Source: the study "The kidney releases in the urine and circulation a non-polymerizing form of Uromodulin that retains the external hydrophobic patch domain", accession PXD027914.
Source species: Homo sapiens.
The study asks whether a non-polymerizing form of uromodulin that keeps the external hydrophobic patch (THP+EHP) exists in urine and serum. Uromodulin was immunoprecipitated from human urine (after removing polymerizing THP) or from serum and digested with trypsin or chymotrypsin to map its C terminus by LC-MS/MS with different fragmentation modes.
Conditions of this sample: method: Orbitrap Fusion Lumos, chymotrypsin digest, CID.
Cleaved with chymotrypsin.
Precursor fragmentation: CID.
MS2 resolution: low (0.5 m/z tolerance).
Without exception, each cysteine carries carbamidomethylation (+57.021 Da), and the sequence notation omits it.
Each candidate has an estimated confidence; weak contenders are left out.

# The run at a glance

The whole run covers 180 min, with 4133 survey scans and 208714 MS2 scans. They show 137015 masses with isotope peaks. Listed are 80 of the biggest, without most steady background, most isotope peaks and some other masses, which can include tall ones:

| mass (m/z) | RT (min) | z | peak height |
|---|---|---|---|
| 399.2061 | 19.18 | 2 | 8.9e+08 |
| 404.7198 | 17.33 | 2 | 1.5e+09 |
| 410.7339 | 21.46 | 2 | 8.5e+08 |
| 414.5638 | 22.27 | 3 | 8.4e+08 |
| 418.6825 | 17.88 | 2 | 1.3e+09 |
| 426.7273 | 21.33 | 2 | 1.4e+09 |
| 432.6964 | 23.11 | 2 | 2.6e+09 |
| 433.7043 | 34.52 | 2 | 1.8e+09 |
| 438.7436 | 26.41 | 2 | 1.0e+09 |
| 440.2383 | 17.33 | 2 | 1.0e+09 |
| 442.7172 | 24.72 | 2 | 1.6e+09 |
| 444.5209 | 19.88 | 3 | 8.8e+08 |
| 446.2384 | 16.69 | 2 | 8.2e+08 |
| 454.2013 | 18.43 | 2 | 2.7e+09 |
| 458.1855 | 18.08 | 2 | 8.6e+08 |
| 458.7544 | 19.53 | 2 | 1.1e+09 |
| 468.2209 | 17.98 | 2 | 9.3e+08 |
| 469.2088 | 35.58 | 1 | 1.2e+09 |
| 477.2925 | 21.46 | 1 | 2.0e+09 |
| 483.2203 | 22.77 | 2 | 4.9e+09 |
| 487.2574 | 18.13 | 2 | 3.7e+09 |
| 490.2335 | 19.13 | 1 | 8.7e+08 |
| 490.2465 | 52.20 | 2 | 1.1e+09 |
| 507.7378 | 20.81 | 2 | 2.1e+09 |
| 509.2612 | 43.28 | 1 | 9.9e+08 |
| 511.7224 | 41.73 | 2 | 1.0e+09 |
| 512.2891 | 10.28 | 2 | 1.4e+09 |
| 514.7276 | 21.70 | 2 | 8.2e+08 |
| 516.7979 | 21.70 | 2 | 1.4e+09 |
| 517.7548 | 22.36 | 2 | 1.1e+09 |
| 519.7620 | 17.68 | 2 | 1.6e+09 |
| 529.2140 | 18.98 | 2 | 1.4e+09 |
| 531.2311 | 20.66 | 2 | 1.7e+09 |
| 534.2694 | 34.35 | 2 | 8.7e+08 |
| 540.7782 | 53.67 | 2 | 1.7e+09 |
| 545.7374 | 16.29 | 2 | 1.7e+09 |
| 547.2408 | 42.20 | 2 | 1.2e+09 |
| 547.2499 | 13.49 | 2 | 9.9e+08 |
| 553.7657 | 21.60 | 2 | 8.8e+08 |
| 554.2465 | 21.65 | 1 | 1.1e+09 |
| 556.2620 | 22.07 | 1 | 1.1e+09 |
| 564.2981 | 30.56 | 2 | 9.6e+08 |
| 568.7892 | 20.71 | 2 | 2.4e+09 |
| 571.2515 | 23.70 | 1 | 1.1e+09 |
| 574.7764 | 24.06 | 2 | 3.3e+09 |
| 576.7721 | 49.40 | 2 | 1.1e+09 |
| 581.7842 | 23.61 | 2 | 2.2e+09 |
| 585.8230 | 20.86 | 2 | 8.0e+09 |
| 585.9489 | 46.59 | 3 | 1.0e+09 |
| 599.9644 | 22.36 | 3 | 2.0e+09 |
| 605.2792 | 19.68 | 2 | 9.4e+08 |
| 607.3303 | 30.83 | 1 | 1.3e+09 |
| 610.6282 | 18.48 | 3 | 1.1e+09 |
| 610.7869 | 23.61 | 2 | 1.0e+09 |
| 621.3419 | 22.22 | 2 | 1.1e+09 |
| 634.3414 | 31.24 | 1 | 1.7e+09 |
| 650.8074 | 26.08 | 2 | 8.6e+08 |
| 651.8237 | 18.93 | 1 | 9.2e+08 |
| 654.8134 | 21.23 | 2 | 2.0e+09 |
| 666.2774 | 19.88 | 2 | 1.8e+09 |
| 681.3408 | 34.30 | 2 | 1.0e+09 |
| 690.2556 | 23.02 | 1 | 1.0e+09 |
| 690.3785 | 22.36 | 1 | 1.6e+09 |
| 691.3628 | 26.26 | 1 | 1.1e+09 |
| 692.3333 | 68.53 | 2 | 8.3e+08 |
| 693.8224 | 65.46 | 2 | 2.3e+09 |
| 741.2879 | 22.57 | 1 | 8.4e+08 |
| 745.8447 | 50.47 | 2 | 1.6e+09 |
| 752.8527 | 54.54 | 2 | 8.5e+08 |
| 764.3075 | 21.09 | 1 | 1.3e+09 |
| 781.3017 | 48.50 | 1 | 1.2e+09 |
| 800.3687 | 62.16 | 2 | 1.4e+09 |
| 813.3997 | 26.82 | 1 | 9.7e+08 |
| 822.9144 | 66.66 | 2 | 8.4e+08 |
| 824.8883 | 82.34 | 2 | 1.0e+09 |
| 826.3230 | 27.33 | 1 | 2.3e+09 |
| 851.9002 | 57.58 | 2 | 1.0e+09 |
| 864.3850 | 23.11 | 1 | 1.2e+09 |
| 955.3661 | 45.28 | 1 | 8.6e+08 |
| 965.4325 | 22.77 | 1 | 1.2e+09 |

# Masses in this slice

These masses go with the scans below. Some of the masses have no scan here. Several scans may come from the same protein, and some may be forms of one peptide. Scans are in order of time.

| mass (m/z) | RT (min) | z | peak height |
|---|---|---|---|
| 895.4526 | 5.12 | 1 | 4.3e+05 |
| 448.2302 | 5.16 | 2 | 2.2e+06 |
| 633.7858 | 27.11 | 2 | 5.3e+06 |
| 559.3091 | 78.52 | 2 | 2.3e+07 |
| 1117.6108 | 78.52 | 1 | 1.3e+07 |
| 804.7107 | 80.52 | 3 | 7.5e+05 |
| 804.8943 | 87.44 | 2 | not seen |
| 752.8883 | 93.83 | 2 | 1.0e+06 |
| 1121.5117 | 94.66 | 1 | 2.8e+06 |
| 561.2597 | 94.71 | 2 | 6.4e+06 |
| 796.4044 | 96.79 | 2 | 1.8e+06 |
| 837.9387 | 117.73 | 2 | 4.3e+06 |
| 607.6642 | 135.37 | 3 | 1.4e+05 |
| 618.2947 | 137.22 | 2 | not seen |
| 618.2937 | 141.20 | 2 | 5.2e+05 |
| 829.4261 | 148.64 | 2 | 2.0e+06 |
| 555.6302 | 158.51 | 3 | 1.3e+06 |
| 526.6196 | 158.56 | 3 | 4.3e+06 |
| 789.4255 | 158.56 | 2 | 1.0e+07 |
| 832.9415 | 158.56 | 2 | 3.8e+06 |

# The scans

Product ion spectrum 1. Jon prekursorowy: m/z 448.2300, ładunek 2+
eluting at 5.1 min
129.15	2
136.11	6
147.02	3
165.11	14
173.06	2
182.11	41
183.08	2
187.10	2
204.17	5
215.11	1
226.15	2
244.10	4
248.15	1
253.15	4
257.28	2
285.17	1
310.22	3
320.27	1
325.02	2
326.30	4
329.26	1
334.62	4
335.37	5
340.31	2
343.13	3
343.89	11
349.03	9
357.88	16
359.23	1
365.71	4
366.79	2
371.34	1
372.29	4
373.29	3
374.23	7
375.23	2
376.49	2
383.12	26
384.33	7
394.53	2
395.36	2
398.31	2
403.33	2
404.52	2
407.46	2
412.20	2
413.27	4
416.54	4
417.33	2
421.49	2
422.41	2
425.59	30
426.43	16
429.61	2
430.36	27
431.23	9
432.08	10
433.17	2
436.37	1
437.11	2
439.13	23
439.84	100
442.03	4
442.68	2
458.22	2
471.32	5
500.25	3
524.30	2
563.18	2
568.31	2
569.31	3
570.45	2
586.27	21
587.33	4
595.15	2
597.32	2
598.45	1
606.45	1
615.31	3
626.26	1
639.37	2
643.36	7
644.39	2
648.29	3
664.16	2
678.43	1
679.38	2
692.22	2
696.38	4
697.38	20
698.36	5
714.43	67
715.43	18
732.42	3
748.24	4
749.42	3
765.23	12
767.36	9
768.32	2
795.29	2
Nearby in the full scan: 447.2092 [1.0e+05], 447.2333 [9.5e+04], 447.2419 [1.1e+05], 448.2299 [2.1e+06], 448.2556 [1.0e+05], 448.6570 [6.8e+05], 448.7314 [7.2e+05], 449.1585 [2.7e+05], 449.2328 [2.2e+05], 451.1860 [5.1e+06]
Candidate sequences:
1) KKDVDGAY [99%]
From: Keratin, type II cytoskeletal 1 (KRT1, P04264) (or a close relative), a common contaminant
Fragment assignments:
y1	182.11
y2	253.15
y3	310.22
y5	524.30
y7	767.36
b3	372.29
b4	471.32
b5	586.27
b6	643.36
b7	714.43
b7++	357.88
y1-NH3	165.11
b5-NH3	569.31
b7-H2O	696.38
b7-NH3	697.38
precursor-H2O++	439.13
imm. Y	136.11
b5 iso1	587.33
b6 iso1	644.39
b7-NH3 iso1	698.36
b7 iso1	715.43
y7 iso1	768.32

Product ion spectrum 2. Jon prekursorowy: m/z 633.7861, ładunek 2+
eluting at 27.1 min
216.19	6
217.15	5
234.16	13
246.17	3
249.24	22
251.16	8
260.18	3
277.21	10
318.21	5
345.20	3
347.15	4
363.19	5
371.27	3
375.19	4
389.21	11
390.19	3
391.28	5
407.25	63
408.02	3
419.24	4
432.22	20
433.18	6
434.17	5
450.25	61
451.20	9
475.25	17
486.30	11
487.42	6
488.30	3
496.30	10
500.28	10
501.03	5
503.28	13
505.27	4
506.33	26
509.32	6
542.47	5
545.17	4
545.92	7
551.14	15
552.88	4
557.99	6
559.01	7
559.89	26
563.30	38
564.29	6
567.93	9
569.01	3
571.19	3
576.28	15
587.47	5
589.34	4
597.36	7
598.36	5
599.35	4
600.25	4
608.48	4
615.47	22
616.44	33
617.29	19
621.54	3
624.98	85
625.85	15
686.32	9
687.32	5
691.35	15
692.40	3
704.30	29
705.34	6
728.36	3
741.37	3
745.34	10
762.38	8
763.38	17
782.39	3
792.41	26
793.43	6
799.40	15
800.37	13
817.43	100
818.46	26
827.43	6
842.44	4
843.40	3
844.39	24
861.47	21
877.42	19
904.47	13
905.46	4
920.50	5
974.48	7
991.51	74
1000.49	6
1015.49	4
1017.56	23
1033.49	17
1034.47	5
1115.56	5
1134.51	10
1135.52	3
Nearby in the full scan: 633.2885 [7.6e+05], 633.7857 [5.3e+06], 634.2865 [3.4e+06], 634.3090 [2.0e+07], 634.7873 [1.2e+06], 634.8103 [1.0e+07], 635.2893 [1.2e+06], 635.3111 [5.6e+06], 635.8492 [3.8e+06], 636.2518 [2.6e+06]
Candidate sequences:
1) SQMQTQISETN [99%]
From: Keratin, type II cytoskeletal 1 (KRT1, P04264) (or a close relative), a common contaminant
Fragment assignments:
y2	234.16
y3	363.19
y4	450.25
y5	563.30
y6	691.35
y7	792.41
y8	920.50
b3	347.15
b4	475.25
b5	576.28
b6	704.30
b7	817.43
b8	904.47
b9	1033.49
b10	1134.51
y3-H2O	345.20
y4-H2O	432.22
b6-H2O	686.32
b7-H2O	799.40
b9-H2O	1015.49
precursor-H2O++	624.98
y4 iso1	451.20
y5 iso1	564.29
y6 iso1	692.40
b6 iso1	705.34
y7 iso1	793.43
b7 iso1	818.46
b8 iso1	905.46
b10 iso1	1135.52

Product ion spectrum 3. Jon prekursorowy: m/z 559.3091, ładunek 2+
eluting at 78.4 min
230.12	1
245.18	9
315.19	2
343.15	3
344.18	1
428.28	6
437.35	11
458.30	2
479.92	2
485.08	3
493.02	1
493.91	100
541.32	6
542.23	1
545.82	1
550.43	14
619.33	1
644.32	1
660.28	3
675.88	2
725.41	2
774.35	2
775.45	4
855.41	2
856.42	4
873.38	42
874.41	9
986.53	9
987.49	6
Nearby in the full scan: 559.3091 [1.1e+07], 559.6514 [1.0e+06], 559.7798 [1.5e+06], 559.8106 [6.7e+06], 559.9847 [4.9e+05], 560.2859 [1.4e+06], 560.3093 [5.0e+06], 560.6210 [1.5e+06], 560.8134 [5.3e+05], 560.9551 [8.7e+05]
Candidate sequences:
1) TQISETNVIL [99%]
From: Keratin, type II cytoskeletal 1 (KRT1, P04264) (or a close relative), a common contaminant
Fragment assignments:
y2	245.18
y4	458.30
y7	775.45
b2	230.12
b3	343.15
b6	660.28
b7	774.35
b8	873.38
b9	986.53
b8-H2O	855.41
b8-NH3	856.42
a3	315.19
precursor-H2O++	550.43
b8 iso1	874.41
b9 iso1	987.49

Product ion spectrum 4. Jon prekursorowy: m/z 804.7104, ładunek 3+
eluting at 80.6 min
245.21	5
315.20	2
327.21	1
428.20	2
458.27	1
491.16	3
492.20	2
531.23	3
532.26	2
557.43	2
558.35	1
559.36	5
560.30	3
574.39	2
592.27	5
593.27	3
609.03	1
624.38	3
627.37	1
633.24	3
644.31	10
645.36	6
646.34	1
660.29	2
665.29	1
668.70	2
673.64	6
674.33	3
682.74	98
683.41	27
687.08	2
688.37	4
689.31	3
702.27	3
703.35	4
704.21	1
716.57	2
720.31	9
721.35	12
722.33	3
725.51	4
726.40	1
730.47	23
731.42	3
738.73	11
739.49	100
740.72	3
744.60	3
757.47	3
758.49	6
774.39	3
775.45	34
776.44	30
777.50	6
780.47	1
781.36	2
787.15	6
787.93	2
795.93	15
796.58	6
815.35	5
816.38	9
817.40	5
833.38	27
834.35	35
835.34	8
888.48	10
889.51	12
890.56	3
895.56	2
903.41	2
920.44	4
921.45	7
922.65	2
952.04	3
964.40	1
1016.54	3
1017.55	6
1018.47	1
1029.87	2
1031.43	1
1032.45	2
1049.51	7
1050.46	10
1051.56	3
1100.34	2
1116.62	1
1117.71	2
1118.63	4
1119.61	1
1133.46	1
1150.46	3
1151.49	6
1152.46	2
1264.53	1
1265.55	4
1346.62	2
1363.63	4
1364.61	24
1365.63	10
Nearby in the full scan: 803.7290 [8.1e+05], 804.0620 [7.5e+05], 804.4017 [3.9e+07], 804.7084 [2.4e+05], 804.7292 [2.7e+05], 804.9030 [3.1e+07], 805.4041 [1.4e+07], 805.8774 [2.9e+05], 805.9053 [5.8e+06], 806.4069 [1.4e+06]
Candidate sequences:
1) SQM[+15.9949]QTQISETNVILSMDNNRS [99%]
From: Keratin, type II cytoskeletal 1 (KRT1, P04264) (or a close relative), a common contaminant
Fragment assignments:
b4	491.16
b5	592.27
b6	720.31
b7	833.38
b8	920.44
b10	1150.46
b13++	738.73
b6-H2O	702.27
b6-NH3	703.35
b7-H2O	815.35
b7-NH3	816.38
y12++ or b12++	682.74
b5 iso1	593.27
b6-NH3 iso1	704.21
b7-NH3 iso1	817.40

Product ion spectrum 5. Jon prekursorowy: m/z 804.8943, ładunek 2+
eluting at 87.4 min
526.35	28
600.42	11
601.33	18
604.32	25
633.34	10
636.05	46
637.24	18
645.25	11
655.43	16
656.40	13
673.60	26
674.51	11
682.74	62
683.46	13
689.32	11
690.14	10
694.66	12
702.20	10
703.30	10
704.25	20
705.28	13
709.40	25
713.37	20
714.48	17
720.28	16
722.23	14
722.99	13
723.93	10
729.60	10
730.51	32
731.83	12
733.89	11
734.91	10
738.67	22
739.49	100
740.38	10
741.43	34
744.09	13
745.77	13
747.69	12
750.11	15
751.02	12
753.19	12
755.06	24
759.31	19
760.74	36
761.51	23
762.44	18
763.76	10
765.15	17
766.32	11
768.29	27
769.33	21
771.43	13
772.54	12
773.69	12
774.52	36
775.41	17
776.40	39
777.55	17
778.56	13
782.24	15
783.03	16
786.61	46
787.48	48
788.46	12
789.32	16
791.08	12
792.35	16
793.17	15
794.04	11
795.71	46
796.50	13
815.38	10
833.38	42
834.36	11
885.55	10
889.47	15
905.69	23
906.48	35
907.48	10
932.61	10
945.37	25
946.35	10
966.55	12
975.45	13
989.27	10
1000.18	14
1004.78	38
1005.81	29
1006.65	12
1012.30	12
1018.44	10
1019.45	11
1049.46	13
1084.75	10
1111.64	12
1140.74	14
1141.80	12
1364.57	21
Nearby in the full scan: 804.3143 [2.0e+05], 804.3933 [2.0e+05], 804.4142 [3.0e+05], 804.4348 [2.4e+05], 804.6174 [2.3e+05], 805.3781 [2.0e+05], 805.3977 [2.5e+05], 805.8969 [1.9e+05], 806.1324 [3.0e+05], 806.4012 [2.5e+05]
Candidate sequences:
1) SQM[+15.9949]QTQISETN[+0.9840]VIL [85%]
2) something unlisted [15%]
From: Keratin, type II cytoskeletal 1 (KRT1, P04264) (or a close relative), a common contaminant
Fragment assignments:
y6	689.32
y7	776.40
y8	889.47
b6	720.28
b7	833.38
b9	1049.46
b12	1364.57
b6-H2O	702.20
b6-NH3	703.30
b7-H2O	815.38
precursor-H2O++	795.71
y7 iso1	777.55
b7 iso1	834.36

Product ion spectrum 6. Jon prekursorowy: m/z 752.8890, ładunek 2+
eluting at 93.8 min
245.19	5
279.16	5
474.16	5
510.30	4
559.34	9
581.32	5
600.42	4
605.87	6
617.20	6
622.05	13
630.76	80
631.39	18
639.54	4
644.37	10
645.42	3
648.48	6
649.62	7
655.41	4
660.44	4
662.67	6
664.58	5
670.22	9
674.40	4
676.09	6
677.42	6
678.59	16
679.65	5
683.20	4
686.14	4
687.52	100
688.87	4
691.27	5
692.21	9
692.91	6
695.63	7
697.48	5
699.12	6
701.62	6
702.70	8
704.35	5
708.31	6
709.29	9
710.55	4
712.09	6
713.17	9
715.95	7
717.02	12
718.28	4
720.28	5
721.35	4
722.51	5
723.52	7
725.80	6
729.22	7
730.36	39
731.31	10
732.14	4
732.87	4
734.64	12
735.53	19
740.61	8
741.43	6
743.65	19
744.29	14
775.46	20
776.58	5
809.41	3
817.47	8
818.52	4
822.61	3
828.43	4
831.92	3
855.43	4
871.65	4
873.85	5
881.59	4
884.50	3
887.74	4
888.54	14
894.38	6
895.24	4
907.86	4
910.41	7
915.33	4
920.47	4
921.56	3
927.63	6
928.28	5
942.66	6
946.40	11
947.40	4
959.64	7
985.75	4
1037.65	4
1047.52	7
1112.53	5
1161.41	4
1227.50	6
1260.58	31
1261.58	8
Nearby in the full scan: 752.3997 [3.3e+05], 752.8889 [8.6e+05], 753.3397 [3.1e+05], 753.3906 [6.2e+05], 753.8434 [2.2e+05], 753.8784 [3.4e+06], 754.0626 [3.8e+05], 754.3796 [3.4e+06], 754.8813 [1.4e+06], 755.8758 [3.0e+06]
Compared with scan 3, this peptide measures about 387.16 Da heavier. Shared peaks include that scan's y2 and y7. Moved by the same mass: that scan's b2 to 617.20 (b5 here), b3 to 730.36 (b6 here), b6 to 1047.52 (b9 here), b8 to 1260.58 (b11 here).
Candidate sequences:
1) QMQTQISETNVIL [99%]
From: Keratin, type II cytoskeletal 1 (KRT1, P04264) (or a close relative), a common contaminant
Fragment assignments:
y2	245.19
y5	559.34
y7	775.46
y8	888.54
b5	617.20
b6	730.36
b7	817.47
b8	946.40
b9	1047.52
b11	1260.58
precursor-H2O++	743.65
b6 iso1	731.31
y7 iso1	776.58
b7 iso1	818.52
b8 iso1	947.40
b11 iso1	1261.58

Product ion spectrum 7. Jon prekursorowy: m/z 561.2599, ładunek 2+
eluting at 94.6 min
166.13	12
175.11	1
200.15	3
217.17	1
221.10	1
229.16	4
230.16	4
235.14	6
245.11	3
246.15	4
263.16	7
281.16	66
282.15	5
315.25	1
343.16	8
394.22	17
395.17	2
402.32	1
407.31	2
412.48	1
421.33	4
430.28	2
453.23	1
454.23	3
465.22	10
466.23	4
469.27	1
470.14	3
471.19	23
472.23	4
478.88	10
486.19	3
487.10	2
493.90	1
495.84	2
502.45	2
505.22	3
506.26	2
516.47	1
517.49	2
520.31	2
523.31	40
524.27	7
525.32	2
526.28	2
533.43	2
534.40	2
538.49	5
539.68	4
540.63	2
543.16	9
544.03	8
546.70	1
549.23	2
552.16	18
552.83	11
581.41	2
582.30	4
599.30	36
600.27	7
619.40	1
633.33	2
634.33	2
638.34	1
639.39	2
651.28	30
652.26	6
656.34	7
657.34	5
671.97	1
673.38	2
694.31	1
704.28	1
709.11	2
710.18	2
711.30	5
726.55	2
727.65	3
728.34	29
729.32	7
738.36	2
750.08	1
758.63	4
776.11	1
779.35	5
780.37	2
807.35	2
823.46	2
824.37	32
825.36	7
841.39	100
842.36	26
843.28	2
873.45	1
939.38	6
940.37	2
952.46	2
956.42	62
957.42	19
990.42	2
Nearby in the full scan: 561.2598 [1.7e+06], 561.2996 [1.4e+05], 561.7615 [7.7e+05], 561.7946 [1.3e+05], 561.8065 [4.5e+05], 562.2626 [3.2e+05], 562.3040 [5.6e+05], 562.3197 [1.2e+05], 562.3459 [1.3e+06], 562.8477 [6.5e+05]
Candidate sequences:
1) DNLQQEIDF [99%]
From: Keratin, type II cytoskeletal 1 (KRT1, P04264) (or a close relative), a common contaminant
Fragment assignments:
y1	166.13
y2	281.16
y3	394.22
y4	523.31
y5	651.28
y6	779.35
b2	230.16
b3	343.16
b4	471.19
b5	599.30
b6	728.34
b7	841.39
b8	956.42
y2-H2O	263.16
y4-H2O	505.22
y5-H2O	633.33
b4-NH3	454.23
b5-NH3	582.30
b6-NH3	711.30
b7-H2O	823.46
b7-NH3	824.37
b8-NH3	939.38
precursor-H2O++	552.16
y3 iso1	395.17
b4 iso1	472.23
y4 iso1	524.27
b5 iso1	600.27
y5 iso1	652.26
b6 iso1	729.32
y6 iso1	780.37
b7-NH3 iso1	825.36
b7 iso1	842.36
b8-NH3 iso1	940.37
b8 iso1	957.42

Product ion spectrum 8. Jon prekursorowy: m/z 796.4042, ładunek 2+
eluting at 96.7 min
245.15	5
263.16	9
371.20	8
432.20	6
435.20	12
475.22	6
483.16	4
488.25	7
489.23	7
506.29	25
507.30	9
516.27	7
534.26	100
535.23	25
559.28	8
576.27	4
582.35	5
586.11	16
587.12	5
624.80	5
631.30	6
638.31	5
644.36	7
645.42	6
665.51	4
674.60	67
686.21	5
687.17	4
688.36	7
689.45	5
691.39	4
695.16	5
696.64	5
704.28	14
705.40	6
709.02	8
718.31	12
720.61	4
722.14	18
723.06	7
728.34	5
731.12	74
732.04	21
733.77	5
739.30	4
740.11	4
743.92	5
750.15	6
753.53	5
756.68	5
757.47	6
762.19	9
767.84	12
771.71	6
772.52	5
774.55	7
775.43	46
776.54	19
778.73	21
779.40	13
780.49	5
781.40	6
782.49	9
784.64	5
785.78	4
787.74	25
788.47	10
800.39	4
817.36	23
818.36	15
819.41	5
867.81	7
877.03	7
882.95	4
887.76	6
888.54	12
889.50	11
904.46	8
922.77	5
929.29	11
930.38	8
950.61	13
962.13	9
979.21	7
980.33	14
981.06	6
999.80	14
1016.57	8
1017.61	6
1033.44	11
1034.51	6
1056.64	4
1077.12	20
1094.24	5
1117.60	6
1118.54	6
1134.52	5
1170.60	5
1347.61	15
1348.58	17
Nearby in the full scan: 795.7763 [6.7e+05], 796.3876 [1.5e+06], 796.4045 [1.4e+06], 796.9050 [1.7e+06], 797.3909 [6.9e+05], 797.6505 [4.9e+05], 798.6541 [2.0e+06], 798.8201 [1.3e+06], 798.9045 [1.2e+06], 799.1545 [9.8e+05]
Compared with scan 6, this peptide measures about 87.03 Da heavier. Shared peaks include that scan's y2, y7 and y8. Shifted by that mass: that scan's b5 to 704.28 (b6 here), b6 to 817.36 (b7 here), b7 to 904.46 (b8 here), b8 to 1033.44 (b9 here), b9 to 1134.52 (b10 here).
Candidate sequences:
1) SQMQTQISETNVIL [99%]
From: Keratin, type II cytoskeletal 1 (KRT1, P04264) (or a close relative), a common contaminant
Fragment assignments:
y2	245.15
y6	688.36
y7	775.43
y8	888.54
y9	1016.57
y10	1117.60
b4	475.22
b5	576.27
b6	704.28
b7	817.36
b8	904.46
b9	1033.44
b10	1134.52
b12	1347.61
y7-H2O	757.47
b6-H2O	686.21
b7-NH3	800.39
b6 iso1	705.40
y7 iso1	776.54
b7 iso1	818.36
y9 iso1	1017.61
b9 iso1	1034.51

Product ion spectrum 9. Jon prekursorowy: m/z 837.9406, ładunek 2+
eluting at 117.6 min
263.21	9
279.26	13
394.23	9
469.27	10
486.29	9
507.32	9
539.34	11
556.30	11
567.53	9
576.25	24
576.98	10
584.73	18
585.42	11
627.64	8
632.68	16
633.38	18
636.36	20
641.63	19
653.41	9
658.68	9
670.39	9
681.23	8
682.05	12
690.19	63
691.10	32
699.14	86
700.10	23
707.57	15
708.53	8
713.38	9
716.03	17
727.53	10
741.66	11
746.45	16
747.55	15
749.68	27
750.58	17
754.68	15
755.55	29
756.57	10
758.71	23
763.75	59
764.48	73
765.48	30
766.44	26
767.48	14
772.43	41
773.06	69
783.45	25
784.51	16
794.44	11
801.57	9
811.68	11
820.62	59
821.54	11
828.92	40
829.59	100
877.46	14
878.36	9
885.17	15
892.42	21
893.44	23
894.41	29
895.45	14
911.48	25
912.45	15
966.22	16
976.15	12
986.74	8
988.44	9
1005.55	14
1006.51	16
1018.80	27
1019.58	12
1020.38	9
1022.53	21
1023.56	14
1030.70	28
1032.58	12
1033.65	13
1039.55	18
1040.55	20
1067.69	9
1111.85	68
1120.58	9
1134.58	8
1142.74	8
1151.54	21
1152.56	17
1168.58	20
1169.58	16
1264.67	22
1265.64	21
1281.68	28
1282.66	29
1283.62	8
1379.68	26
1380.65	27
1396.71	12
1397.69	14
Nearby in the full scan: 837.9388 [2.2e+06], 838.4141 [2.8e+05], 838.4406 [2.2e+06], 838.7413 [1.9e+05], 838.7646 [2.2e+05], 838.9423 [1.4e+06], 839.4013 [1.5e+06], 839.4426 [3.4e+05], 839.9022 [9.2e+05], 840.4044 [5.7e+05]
Candidate sequences:
1) QAKLDNLQQEIDFL [99%]
From: Keratin, type II cytoskeletal 1 (KRT1, P04264) (or a close relative), a common contaminant
Fragment assignments:
y2	279.26
y3	394.23
y4	507.32
y5	636.36
y6	764.48
y7	892.42
y8	1005.55
b5	556.30
b6	670.39
b7	783.45
b8	911.48
b9	1039.55
b10	1168.58
b11	1281.68
b12	1396.71
b12++	699.14
b13++	772.43
b5-NH3	539.34
b6-NH3	653.41
b8-H2O	893.44
b8-NH3	894.41
b9-NH3	1022.53
b10-NH3	1151.54
b11-NH3	1264.67
b12-NH3	1379.68
precursor-H2O++	828.92
y6 iso1	765.48
b7 iso1	784.51
b8-NH3 iso1	895.45
b8 iso1	912.45
b9-NH3 iso1	1023.56
b10-NH3 iso1	1152.56
b10 iso1	1169.58
b11-NH3 iso1	1265.64
b12-NH3 iso1	1380.65

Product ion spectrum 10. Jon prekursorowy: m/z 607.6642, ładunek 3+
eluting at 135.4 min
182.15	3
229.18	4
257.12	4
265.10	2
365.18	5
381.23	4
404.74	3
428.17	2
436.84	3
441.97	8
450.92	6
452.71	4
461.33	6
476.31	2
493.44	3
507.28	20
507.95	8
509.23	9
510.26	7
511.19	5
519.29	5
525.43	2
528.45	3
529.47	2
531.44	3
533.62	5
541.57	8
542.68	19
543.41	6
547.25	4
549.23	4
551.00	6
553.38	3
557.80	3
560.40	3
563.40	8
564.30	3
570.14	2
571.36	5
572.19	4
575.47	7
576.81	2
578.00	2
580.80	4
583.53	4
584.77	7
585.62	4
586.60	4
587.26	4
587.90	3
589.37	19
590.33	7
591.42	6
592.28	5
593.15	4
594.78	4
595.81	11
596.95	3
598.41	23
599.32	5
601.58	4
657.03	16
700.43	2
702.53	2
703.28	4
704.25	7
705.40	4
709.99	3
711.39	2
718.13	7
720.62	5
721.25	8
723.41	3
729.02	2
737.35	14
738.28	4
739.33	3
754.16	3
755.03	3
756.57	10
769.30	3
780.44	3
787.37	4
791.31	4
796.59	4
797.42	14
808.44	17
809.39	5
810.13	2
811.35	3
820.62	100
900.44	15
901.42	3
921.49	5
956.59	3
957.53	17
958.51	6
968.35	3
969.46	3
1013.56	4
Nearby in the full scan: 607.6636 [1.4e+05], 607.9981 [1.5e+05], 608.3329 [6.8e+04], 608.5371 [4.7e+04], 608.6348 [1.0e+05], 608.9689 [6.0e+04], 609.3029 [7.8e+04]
Candidate sequences:
1) RSLDLDSIIAEVKAQY [99%]
From: Keratin, type II cytoskeletal 1 (KRT1, P04264) (or a close relative), a common contaminant
Fragment assignments:
y1	182.15
y3	381.23
y4	509.23
y6	737.35
y7	808.44
y8	921.49
b6	700.43
b7	787.37
b8	900.44
b9	1013.56
b9++	507.28
b10++	542.68
b12++	657.03
b14++	756.57
b15++	820.62
b8-H2O++	441.97
b11-H2O++	598.41
y6 iso1	738.28
y7 iso1	809.39
b8 iso1	901.42

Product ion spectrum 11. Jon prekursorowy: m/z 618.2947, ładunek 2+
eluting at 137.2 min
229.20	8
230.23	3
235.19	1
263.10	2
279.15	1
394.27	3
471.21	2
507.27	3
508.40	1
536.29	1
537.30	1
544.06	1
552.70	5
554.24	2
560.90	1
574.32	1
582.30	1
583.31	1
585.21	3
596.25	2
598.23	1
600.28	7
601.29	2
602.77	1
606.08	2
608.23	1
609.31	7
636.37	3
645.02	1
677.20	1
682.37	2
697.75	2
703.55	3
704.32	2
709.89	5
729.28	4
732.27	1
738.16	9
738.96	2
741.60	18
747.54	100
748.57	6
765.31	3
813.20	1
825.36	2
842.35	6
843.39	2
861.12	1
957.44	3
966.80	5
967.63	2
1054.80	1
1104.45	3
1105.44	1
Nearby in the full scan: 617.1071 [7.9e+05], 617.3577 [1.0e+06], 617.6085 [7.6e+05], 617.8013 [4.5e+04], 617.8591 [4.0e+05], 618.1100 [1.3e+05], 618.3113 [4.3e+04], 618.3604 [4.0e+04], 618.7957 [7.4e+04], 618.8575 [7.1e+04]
Against scan 9, the neutral mass is about 439.29 Da lighter. The peaks in common include that scan's y3, y4 and y5. Moved by the same mass: that scan's b9 to 600.28 (b5 here), b10 to 729.28 (b6 here), b11 to 842.35 (b7 here), b12 to 957.44 (b8 here).
Candidate sequences:
1) DNLQQ[+0.9840]EIDFL [95%]
From: Keratin, type II cytoskeletal 1 (KRT1, P04264) (or a close relative), a common contaminant
Fragment assignments:
y3	394.27
y4	507.27
y5	636.37
y6	765.31
b5	600.28
b6	729.28
b7	842.35
b8	957.44
b9	1104.45
b7-NH3	825.36
precursor-H2O++	609.31
y4 iso1	508.40
b5 iso1	601.29
b7 iso1	843.39
b9 iso1	1105.44

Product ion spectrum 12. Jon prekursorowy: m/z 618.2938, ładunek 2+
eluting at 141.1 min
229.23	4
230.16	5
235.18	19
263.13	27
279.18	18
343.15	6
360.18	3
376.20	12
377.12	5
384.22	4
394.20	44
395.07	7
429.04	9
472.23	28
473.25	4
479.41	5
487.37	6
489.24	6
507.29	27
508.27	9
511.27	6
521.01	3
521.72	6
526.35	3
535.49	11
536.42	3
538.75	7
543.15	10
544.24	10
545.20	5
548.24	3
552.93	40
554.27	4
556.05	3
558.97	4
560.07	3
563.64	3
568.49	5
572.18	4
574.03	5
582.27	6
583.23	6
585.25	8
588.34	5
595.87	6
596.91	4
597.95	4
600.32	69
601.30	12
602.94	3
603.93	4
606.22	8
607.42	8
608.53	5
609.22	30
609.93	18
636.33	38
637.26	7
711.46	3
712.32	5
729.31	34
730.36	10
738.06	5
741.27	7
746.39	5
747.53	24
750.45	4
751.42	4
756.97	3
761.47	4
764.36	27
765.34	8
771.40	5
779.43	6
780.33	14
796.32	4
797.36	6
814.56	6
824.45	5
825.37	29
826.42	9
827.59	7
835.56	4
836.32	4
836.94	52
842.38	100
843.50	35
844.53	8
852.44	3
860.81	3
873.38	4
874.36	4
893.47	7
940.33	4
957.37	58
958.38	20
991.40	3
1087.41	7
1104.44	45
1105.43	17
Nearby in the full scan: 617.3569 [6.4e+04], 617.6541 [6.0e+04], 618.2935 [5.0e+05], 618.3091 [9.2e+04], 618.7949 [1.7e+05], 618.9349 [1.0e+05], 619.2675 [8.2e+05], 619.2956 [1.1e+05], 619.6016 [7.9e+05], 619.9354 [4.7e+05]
Same precursor as scan 11, but 4 min later. A modification may sit on another residue here, which would move the fragments between the two sites. Shared peaks include that scan's b5, b6, b7, b8, b9, y3, y4 and y5.
Candidate sequences:
1) DNLQ[+0.9840]QEIDFL [85%]
2) DN[+0.9840]LQQEIDFL [10%]
These differ only in where the modification sits.
From: Keratin, type II cytoskeletal 1 (KRT1, P04264) (or a close relative), a common contaminant
Fragment assignments (top candidate):
y2	279.18
y3	394.20
y4	507.29
y5	636.33
y6	764.36
y7	893.47
b2	230.16
b3	343.15
b4	472.23
b5	600.32
b6	729.31
b7	842.38
b8	957.37
b9	1104.44
y3-H2O	376.20
y4-H2O	489.24
y6-H2O	746.39
b5-H2O	582.27
b6-NH3	712.32
b7-H2O	824.45
b7-NH3	825.37
b8-NH3	940.33
b9-NH3	1087.41
precursor-H2O++	609.22
y3 iso1	395.07
b4 iso1	473.25
y4 iso1	508.27
b5 iso1	601.30
y5 iso1	637.26
b6 iso1	730.36
y6 iso1	765.34
b7-NH3 iso1	826.42
b7 iso1	843.50
b8 iso1	958.38
b9 iso1	1105.43

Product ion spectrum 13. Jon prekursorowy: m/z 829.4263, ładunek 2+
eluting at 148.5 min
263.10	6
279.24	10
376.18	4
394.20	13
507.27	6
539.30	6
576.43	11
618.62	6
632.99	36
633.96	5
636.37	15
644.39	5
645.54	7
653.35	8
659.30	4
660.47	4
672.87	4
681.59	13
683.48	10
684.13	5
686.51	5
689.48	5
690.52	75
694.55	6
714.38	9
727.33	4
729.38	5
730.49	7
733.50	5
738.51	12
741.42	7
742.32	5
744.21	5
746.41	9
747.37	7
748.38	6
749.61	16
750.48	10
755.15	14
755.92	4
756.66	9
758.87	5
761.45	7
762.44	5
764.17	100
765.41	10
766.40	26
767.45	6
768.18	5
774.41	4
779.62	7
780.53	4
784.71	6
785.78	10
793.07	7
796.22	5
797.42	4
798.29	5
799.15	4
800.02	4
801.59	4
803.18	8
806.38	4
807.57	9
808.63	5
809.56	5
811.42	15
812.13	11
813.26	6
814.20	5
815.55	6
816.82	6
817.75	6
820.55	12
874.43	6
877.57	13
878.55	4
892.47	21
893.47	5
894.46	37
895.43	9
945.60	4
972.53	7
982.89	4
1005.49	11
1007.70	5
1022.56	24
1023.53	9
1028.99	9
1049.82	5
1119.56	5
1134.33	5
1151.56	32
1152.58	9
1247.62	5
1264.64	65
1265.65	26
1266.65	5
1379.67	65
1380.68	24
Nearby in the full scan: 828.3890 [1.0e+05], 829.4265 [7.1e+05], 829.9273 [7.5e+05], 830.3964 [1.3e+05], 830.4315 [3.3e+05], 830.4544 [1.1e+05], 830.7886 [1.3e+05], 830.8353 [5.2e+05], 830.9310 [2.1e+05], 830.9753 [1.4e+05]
Compared with scan 9, the neutral mass is about 17.03 Da lighter. The peaks in common include scan 9's y2, y3, y4, y7 and y8. Shifted by that mass: scan 9's b5 to 539.30, b6 to 653.35, b7 to 766.40, b8 to 894.46, b9 to 1022.56.
Candidate sequences:
1) [-17.0265]-QAKLDNLQQEIDFL [99%]
From: Keratin, type II cytoskeletal 1 (KRT1, P04264) (or a close relative), a common contaminant
Fragment assignments:
y2	279.24
y3	394.20
y4	507.27
y7	892.47
y8	1005.49
y9	1119.56
y12++	738.51
b5	539.30
b6	653.35
b7	766.40
b8	894.46
b9	1022.56
b10	1151.56
b10++	576.43
b11	1264.64
b11++	632.99
b12	1379.67
b12++	690.52
y3-H2O	376.18
y6-H2O	746.41
y7-H2O	874.43
b11-NH3	1247.62
y5 or b6-NH3	636.37
b13++ or y6	764.17
precursor-H2O++	820.55
b7 iso1	767.45
y7 iso1	893.47
b8 iso1	895.43
b9 iso1	1023.53
b10 iso1	1152.58
b11 iso1	1265.65
b12 iso1	1380.68

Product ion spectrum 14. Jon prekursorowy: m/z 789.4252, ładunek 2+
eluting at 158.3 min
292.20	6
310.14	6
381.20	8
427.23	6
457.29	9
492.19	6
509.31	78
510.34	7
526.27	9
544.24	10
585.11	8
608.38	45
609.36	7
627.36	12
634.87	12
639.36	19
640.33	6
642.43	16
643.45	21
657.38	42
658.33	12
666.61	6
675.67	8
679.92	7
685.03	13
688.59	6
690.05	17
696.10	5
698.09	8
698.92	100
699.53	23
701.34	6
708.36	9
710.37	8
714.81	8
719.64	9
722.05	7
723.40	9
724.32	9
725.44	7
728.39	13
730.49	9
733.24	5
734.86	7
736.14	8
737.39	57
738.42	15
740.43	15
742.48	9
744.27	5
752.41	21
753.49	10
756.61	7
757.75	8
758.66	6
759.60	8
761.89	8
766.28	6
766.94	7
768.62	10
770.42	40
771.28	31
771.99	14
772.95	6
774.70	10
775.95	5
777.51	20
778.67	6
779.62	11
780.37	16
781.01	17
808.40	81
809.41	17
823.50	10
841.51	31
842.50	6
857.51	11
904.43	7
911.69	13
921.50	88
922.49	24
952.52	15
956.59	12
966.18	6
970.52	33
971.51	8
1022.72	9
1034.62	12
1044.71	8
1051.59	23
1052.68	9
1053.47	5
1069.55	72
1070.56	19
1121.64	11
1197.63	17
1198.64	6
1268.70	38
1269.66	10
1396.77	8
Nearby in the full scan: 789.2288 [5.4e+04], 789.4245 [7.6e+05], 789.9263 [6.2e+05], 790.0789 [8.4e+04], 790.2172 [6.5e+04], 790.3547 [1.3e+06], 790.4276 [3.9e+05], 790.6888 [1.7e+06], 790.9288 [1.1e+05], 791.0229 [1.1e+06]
Against scan 10, the neutral mass is about 243.13 Da lighter. The peaks in common include that scan's y3, y4, y6, y7 and y8. Moved by the same mass, divided by the ion's charge: that scan's b6 to 457.29 (b4 here), b7 to 544.24 (b5 here), b8 to 657.38 (b6 here), b9 to 770.42 (b7 here), b14++ to 634.87 (b12++ here).
Candidate sequences:
1) LDLDSIIAEVKAQY [99%]
From: Keratin, type II cytoskeletal 1 (KRT1, P04264) (or a close relative), a common contaminant
Fragment assignments:
y2	310.14
y3	381.20
y4	509.31
y5	608.38
y6	737.39
y7	808.40
y8	921.50
y9	1034.62
y10	1121.64
b4	457.29
b5	544.24
b6	657.38
b7	770.42
b8	841.51
b9	970.52
b10	1069.55
b11	1197.63
b12	1268.70
b12++	634.87
b13	1396.77
b13++	698.92
y2-H2O	292.20
y4-NH3	492.19
y8-NH3	904.43
b5-H2O	526.27
b6-H2O	639.36
b7-H2O	752.41
b8-H2O	823.50
b9-H2O	952.52
b10-H2O	1051.59
a7	742.48
precursor-H2O++	780.37
y4 iso1	510.34
y5 iso1	609.36
b6 iso1	658.33
y6 iso1	738.42
b7-H2O iso1	753.49
y7 iso1	809.41
b8 iso1	842.50
y8 iso1	922.49
b9 iso1	971.51
b10-H2O iso1	1052.68
b10 iso1	1070.56
b11 iso1	1198.64
b12 iso1	1269.66

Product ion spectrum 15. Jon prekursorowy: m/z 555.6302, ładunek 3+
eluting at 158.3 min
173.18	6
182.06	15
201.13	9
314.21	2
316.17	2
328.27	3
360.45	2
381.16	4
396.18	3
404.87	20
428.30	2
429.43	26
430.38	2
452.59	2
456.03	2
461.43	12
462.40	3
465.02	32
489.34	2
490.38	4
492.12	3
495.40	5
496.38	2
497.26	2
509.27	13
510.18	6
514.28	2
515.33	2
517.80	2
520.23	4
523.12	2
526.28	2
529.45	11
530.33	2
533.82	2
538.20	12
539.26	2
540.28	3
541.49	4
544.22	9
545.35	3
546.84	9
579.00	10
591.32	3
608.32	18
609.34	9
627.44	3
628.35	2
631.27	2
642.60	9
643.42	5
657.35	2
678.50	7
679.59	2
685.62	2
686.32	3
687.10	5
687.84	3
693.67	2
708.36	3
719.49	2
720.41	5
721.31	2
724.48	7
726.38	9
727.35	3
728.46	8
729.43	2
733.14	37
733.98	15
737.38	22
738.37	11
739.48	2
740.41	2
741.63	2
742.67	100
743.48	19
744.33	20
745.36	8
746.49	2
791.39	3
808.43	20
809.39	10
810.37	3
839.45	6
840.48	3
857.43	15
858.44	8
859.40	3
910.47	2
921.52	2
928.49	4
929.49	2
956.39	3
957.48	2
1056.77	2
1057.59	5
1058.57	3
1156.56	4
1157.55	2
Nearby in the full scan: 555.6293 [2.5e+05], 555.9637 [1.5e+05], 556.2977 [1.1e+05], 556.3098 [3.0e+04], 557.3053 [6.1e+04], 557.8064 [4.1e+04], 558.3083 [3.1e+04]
Against scan 14, the neutral mass is about 87.03 Da heavier. The peaks in common include scan 14's y3, y4, y5, y6, y7 and y8. Shifted by that mass: that scan's b4 to 544.22 (b5 here), b5 to 631.27 (b6 here), b6 to 744.33 (b7 here), b7 to 857.43 (b8 here), b8 to 928.49 (b9 here).
Candidate sequences:
1) SLDLDSIIAEVKAQY [99%]
From: Keratin, type II cytoskeletal 1 (KRT1, P04264) (or a close relative), a common contaminant
Fragment assignments:
y1	182.06
y3	381.16
y4	509.27
y5	608.32
y6	737.38
y7	808.43
y7++	404.87
y8	921.52
y8++	461.43
y13++	733.14
b2	201.13
b3	316.17
b5	544.22
b6	631.27
b7	744.33
b8	857.43
b8++	429.43
b9	928.49
b9++	465.02
b10	1057.59
b10++	529.45
b11	1156.56
b11++	579.00
b13++	678.50
b14++	742.67
y5-NH3	591.32
y7-NH3	791.39
b5-H2O	526.28
b7-H2O	726.38
b8-H2O	839.45
a2	173.18
b5 iso1	545.35
y5 iso1	609.34
b7-H2O iso1	727.35
y6 iso1	738.37
b7 iso1	745.36
y7 iso1	809.39
b8-H2O iso1	840.48
b8 iso1	858.44
b9 iso1	929.49
b10 iso1	1058.57
b11 iso1	1157.55

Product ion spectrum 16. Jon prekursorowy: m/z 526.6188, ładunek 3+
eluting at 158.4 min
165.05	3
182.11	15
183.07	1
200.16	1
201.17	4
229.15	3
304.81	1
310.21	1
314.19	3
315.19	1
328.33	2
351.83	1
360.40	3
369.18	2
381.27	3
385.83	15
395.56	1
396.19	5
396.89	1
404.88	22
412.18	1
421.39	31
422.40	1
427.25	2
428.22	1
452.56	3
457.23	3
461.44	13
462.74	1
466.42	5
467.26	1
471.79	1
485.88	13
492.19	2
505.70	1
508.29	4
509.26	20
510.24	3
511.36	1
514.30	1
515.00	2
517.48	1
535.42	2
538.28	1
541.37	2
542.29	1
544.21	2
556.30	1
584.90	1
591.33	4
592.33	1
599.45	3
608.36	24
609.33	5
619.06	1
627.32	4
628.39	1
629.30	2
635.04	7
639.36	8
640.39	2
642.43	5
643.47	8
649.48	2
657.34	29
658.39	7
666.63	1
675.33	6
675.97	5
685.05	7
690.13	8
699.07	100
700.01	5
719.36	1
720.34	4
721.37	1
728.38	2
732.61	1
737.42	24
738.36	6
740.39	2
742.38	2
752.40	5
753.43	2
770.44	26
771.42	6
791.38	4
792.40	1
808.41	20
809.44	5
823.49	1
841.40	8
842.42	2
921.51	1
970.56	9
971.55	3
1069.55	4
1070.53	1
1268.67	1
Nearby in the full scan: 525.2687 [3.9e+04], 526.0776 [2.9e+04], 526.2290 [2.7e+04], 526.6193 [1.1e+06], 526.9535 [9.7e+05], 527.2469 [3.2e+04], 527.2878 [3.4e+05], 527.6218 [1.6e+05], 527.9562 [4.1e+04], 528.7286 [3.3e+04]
The same neutral mass as scan 14, at another charge and at about the same time. Shared peaks include that scan's b10, b12++, b13++, y3, y4, y5, y6 and y7.
Candidate sequences:
1) LDLDSIIAEVKAQY [99%]
From: Keratin, type II cytoskeletal 1 (KRT1, P04264) (or a close relative), a common contaminant
Fragment assignments:
y1	182.11
y3	381.27
y4	509.26
y5	608.36
y6	737.42
y7	808.41
y7++	404.88
y8++	461.44
y12++	675.33
b2	229.15
b4	457.23
b5	544.21
b6	657.34
b7	770.44
b7++	385.83
b8	841.40
b8++	421.39
b9	970.56
b9++	485.88
b10	1069.55
b11++	599.45
b12++	635.04
b13++	699.07
y5-NH3	591.33
y6-NH3	720.34
y7-NH3	791.38
b6-H2O	639.36
b7-H2O	752.40
b13-H2O++	690.13
a2	201.17
a3	314.19
y4 iso1	510.24
y5-NH3 iso1	592.33
y5 iso1	609.33
b6-H2O iso1	640.39
b6 iso1	658.39
y6-NH3 iso1	721.37
y6 iso1	738.36
b7-H2O iso1	753.43
b7 iso1	771.42
y7-NH3 iso1	792.40
y7 iso1	809.44
b8 iso1	842.42
b9 iso1	971.55
b10 iso1	1070.53

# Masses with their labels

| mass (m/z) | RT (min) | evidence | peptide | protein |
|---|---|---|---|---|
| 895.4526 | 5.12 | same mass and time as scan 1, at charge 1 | KKDVDGAY | KRT1 (or a close relative), a contaminant |
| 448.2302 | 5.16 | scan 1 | KKDVDGAY | KRT1 (or a close relative), a contaminant |
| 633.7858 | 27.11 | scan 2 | SQMQTQISETN | KRT1 (or a close relative), a contaminant |
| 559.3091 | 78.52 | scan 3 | TQISETNVIL | KRT1 (or a close relative), a contaminant |
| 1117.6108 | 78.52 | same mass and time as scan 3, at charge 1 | TQISETNVIL | KRT1 (or a close relative), a contaminant |
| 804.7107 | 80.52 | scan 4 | SQM[+15.9949]QTQISETNVILSMDNNRS | KRT1 (or a close relative), a contaminant |
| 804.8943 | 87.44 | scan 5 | SQM[+15.9949]QTQISETN[+0.9840]VIL | KRT1 (or a close relative), a contaminant |
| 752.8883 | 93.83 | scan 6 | QMQTQISETNVIL | KRT1 (or a close relative), a contaminant |
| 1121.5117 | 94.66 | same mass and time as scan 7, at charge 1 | DNLQQEIDF | KRT1 (or a close relative), a contaminant |
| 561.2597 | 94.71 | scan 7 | DNLQQEIDF | KRT1 (or a close relative), a contaminant |
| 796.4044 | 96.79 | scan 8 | SQMQTQISETNVIL | KRT1 (or a close relative), a contaminant |
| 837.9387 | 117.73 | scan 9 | QAKLDNLQQEIDFL | KRT1 (or a close relative), a contaminant |
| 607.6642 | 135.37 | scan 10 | RSLDLDSIIAEVKAQY | KRT1 (or a close relative), a contaminant |
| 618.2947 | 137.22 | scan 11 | DNLQQ[+0.9840]EIDFL | KRT1 (or a close relative), a contaminant |
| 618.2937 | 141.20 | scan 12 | DNLQ[+0.9840]QEIDFL (site uncertain) | KRT1 (or a close relative), a contaminant |
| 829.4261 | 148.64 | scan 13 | [-17.0265]-QAKLDNLQQEIDFL | KRT1 (or a close relative), a contaminant |
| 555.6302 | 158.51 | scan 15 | SLDLDSIIAEVKAQY | KRT1 (or a close relative), a contaminant |
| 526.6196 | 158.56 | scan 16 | LDLDSIIAEVKAQY | KRT1 (or a close relative), a contaminant |
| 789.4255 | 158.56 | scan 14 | LDLDSIIAEVKAQY | KRT1 (or a close relative), a contaminant |
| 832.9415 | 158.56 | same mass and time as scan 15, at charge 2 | SLDLDSIIAEVKAQY | KRT1 (or a close relative), a contaminant |

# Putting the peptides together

- Scans 1, 2, 3, 4, 5, 6, 7, 8, 9, 10, 11, 12, 13, 14, 15 and 16: 12 peptides of Keratin, type II cytoskeletal 1 (KRT1, P04264), a common contaminant. These scans cover residues 288-295, 302-315 and 324-358 of its 644 residues. 1 of the peptides could also come from a close relative.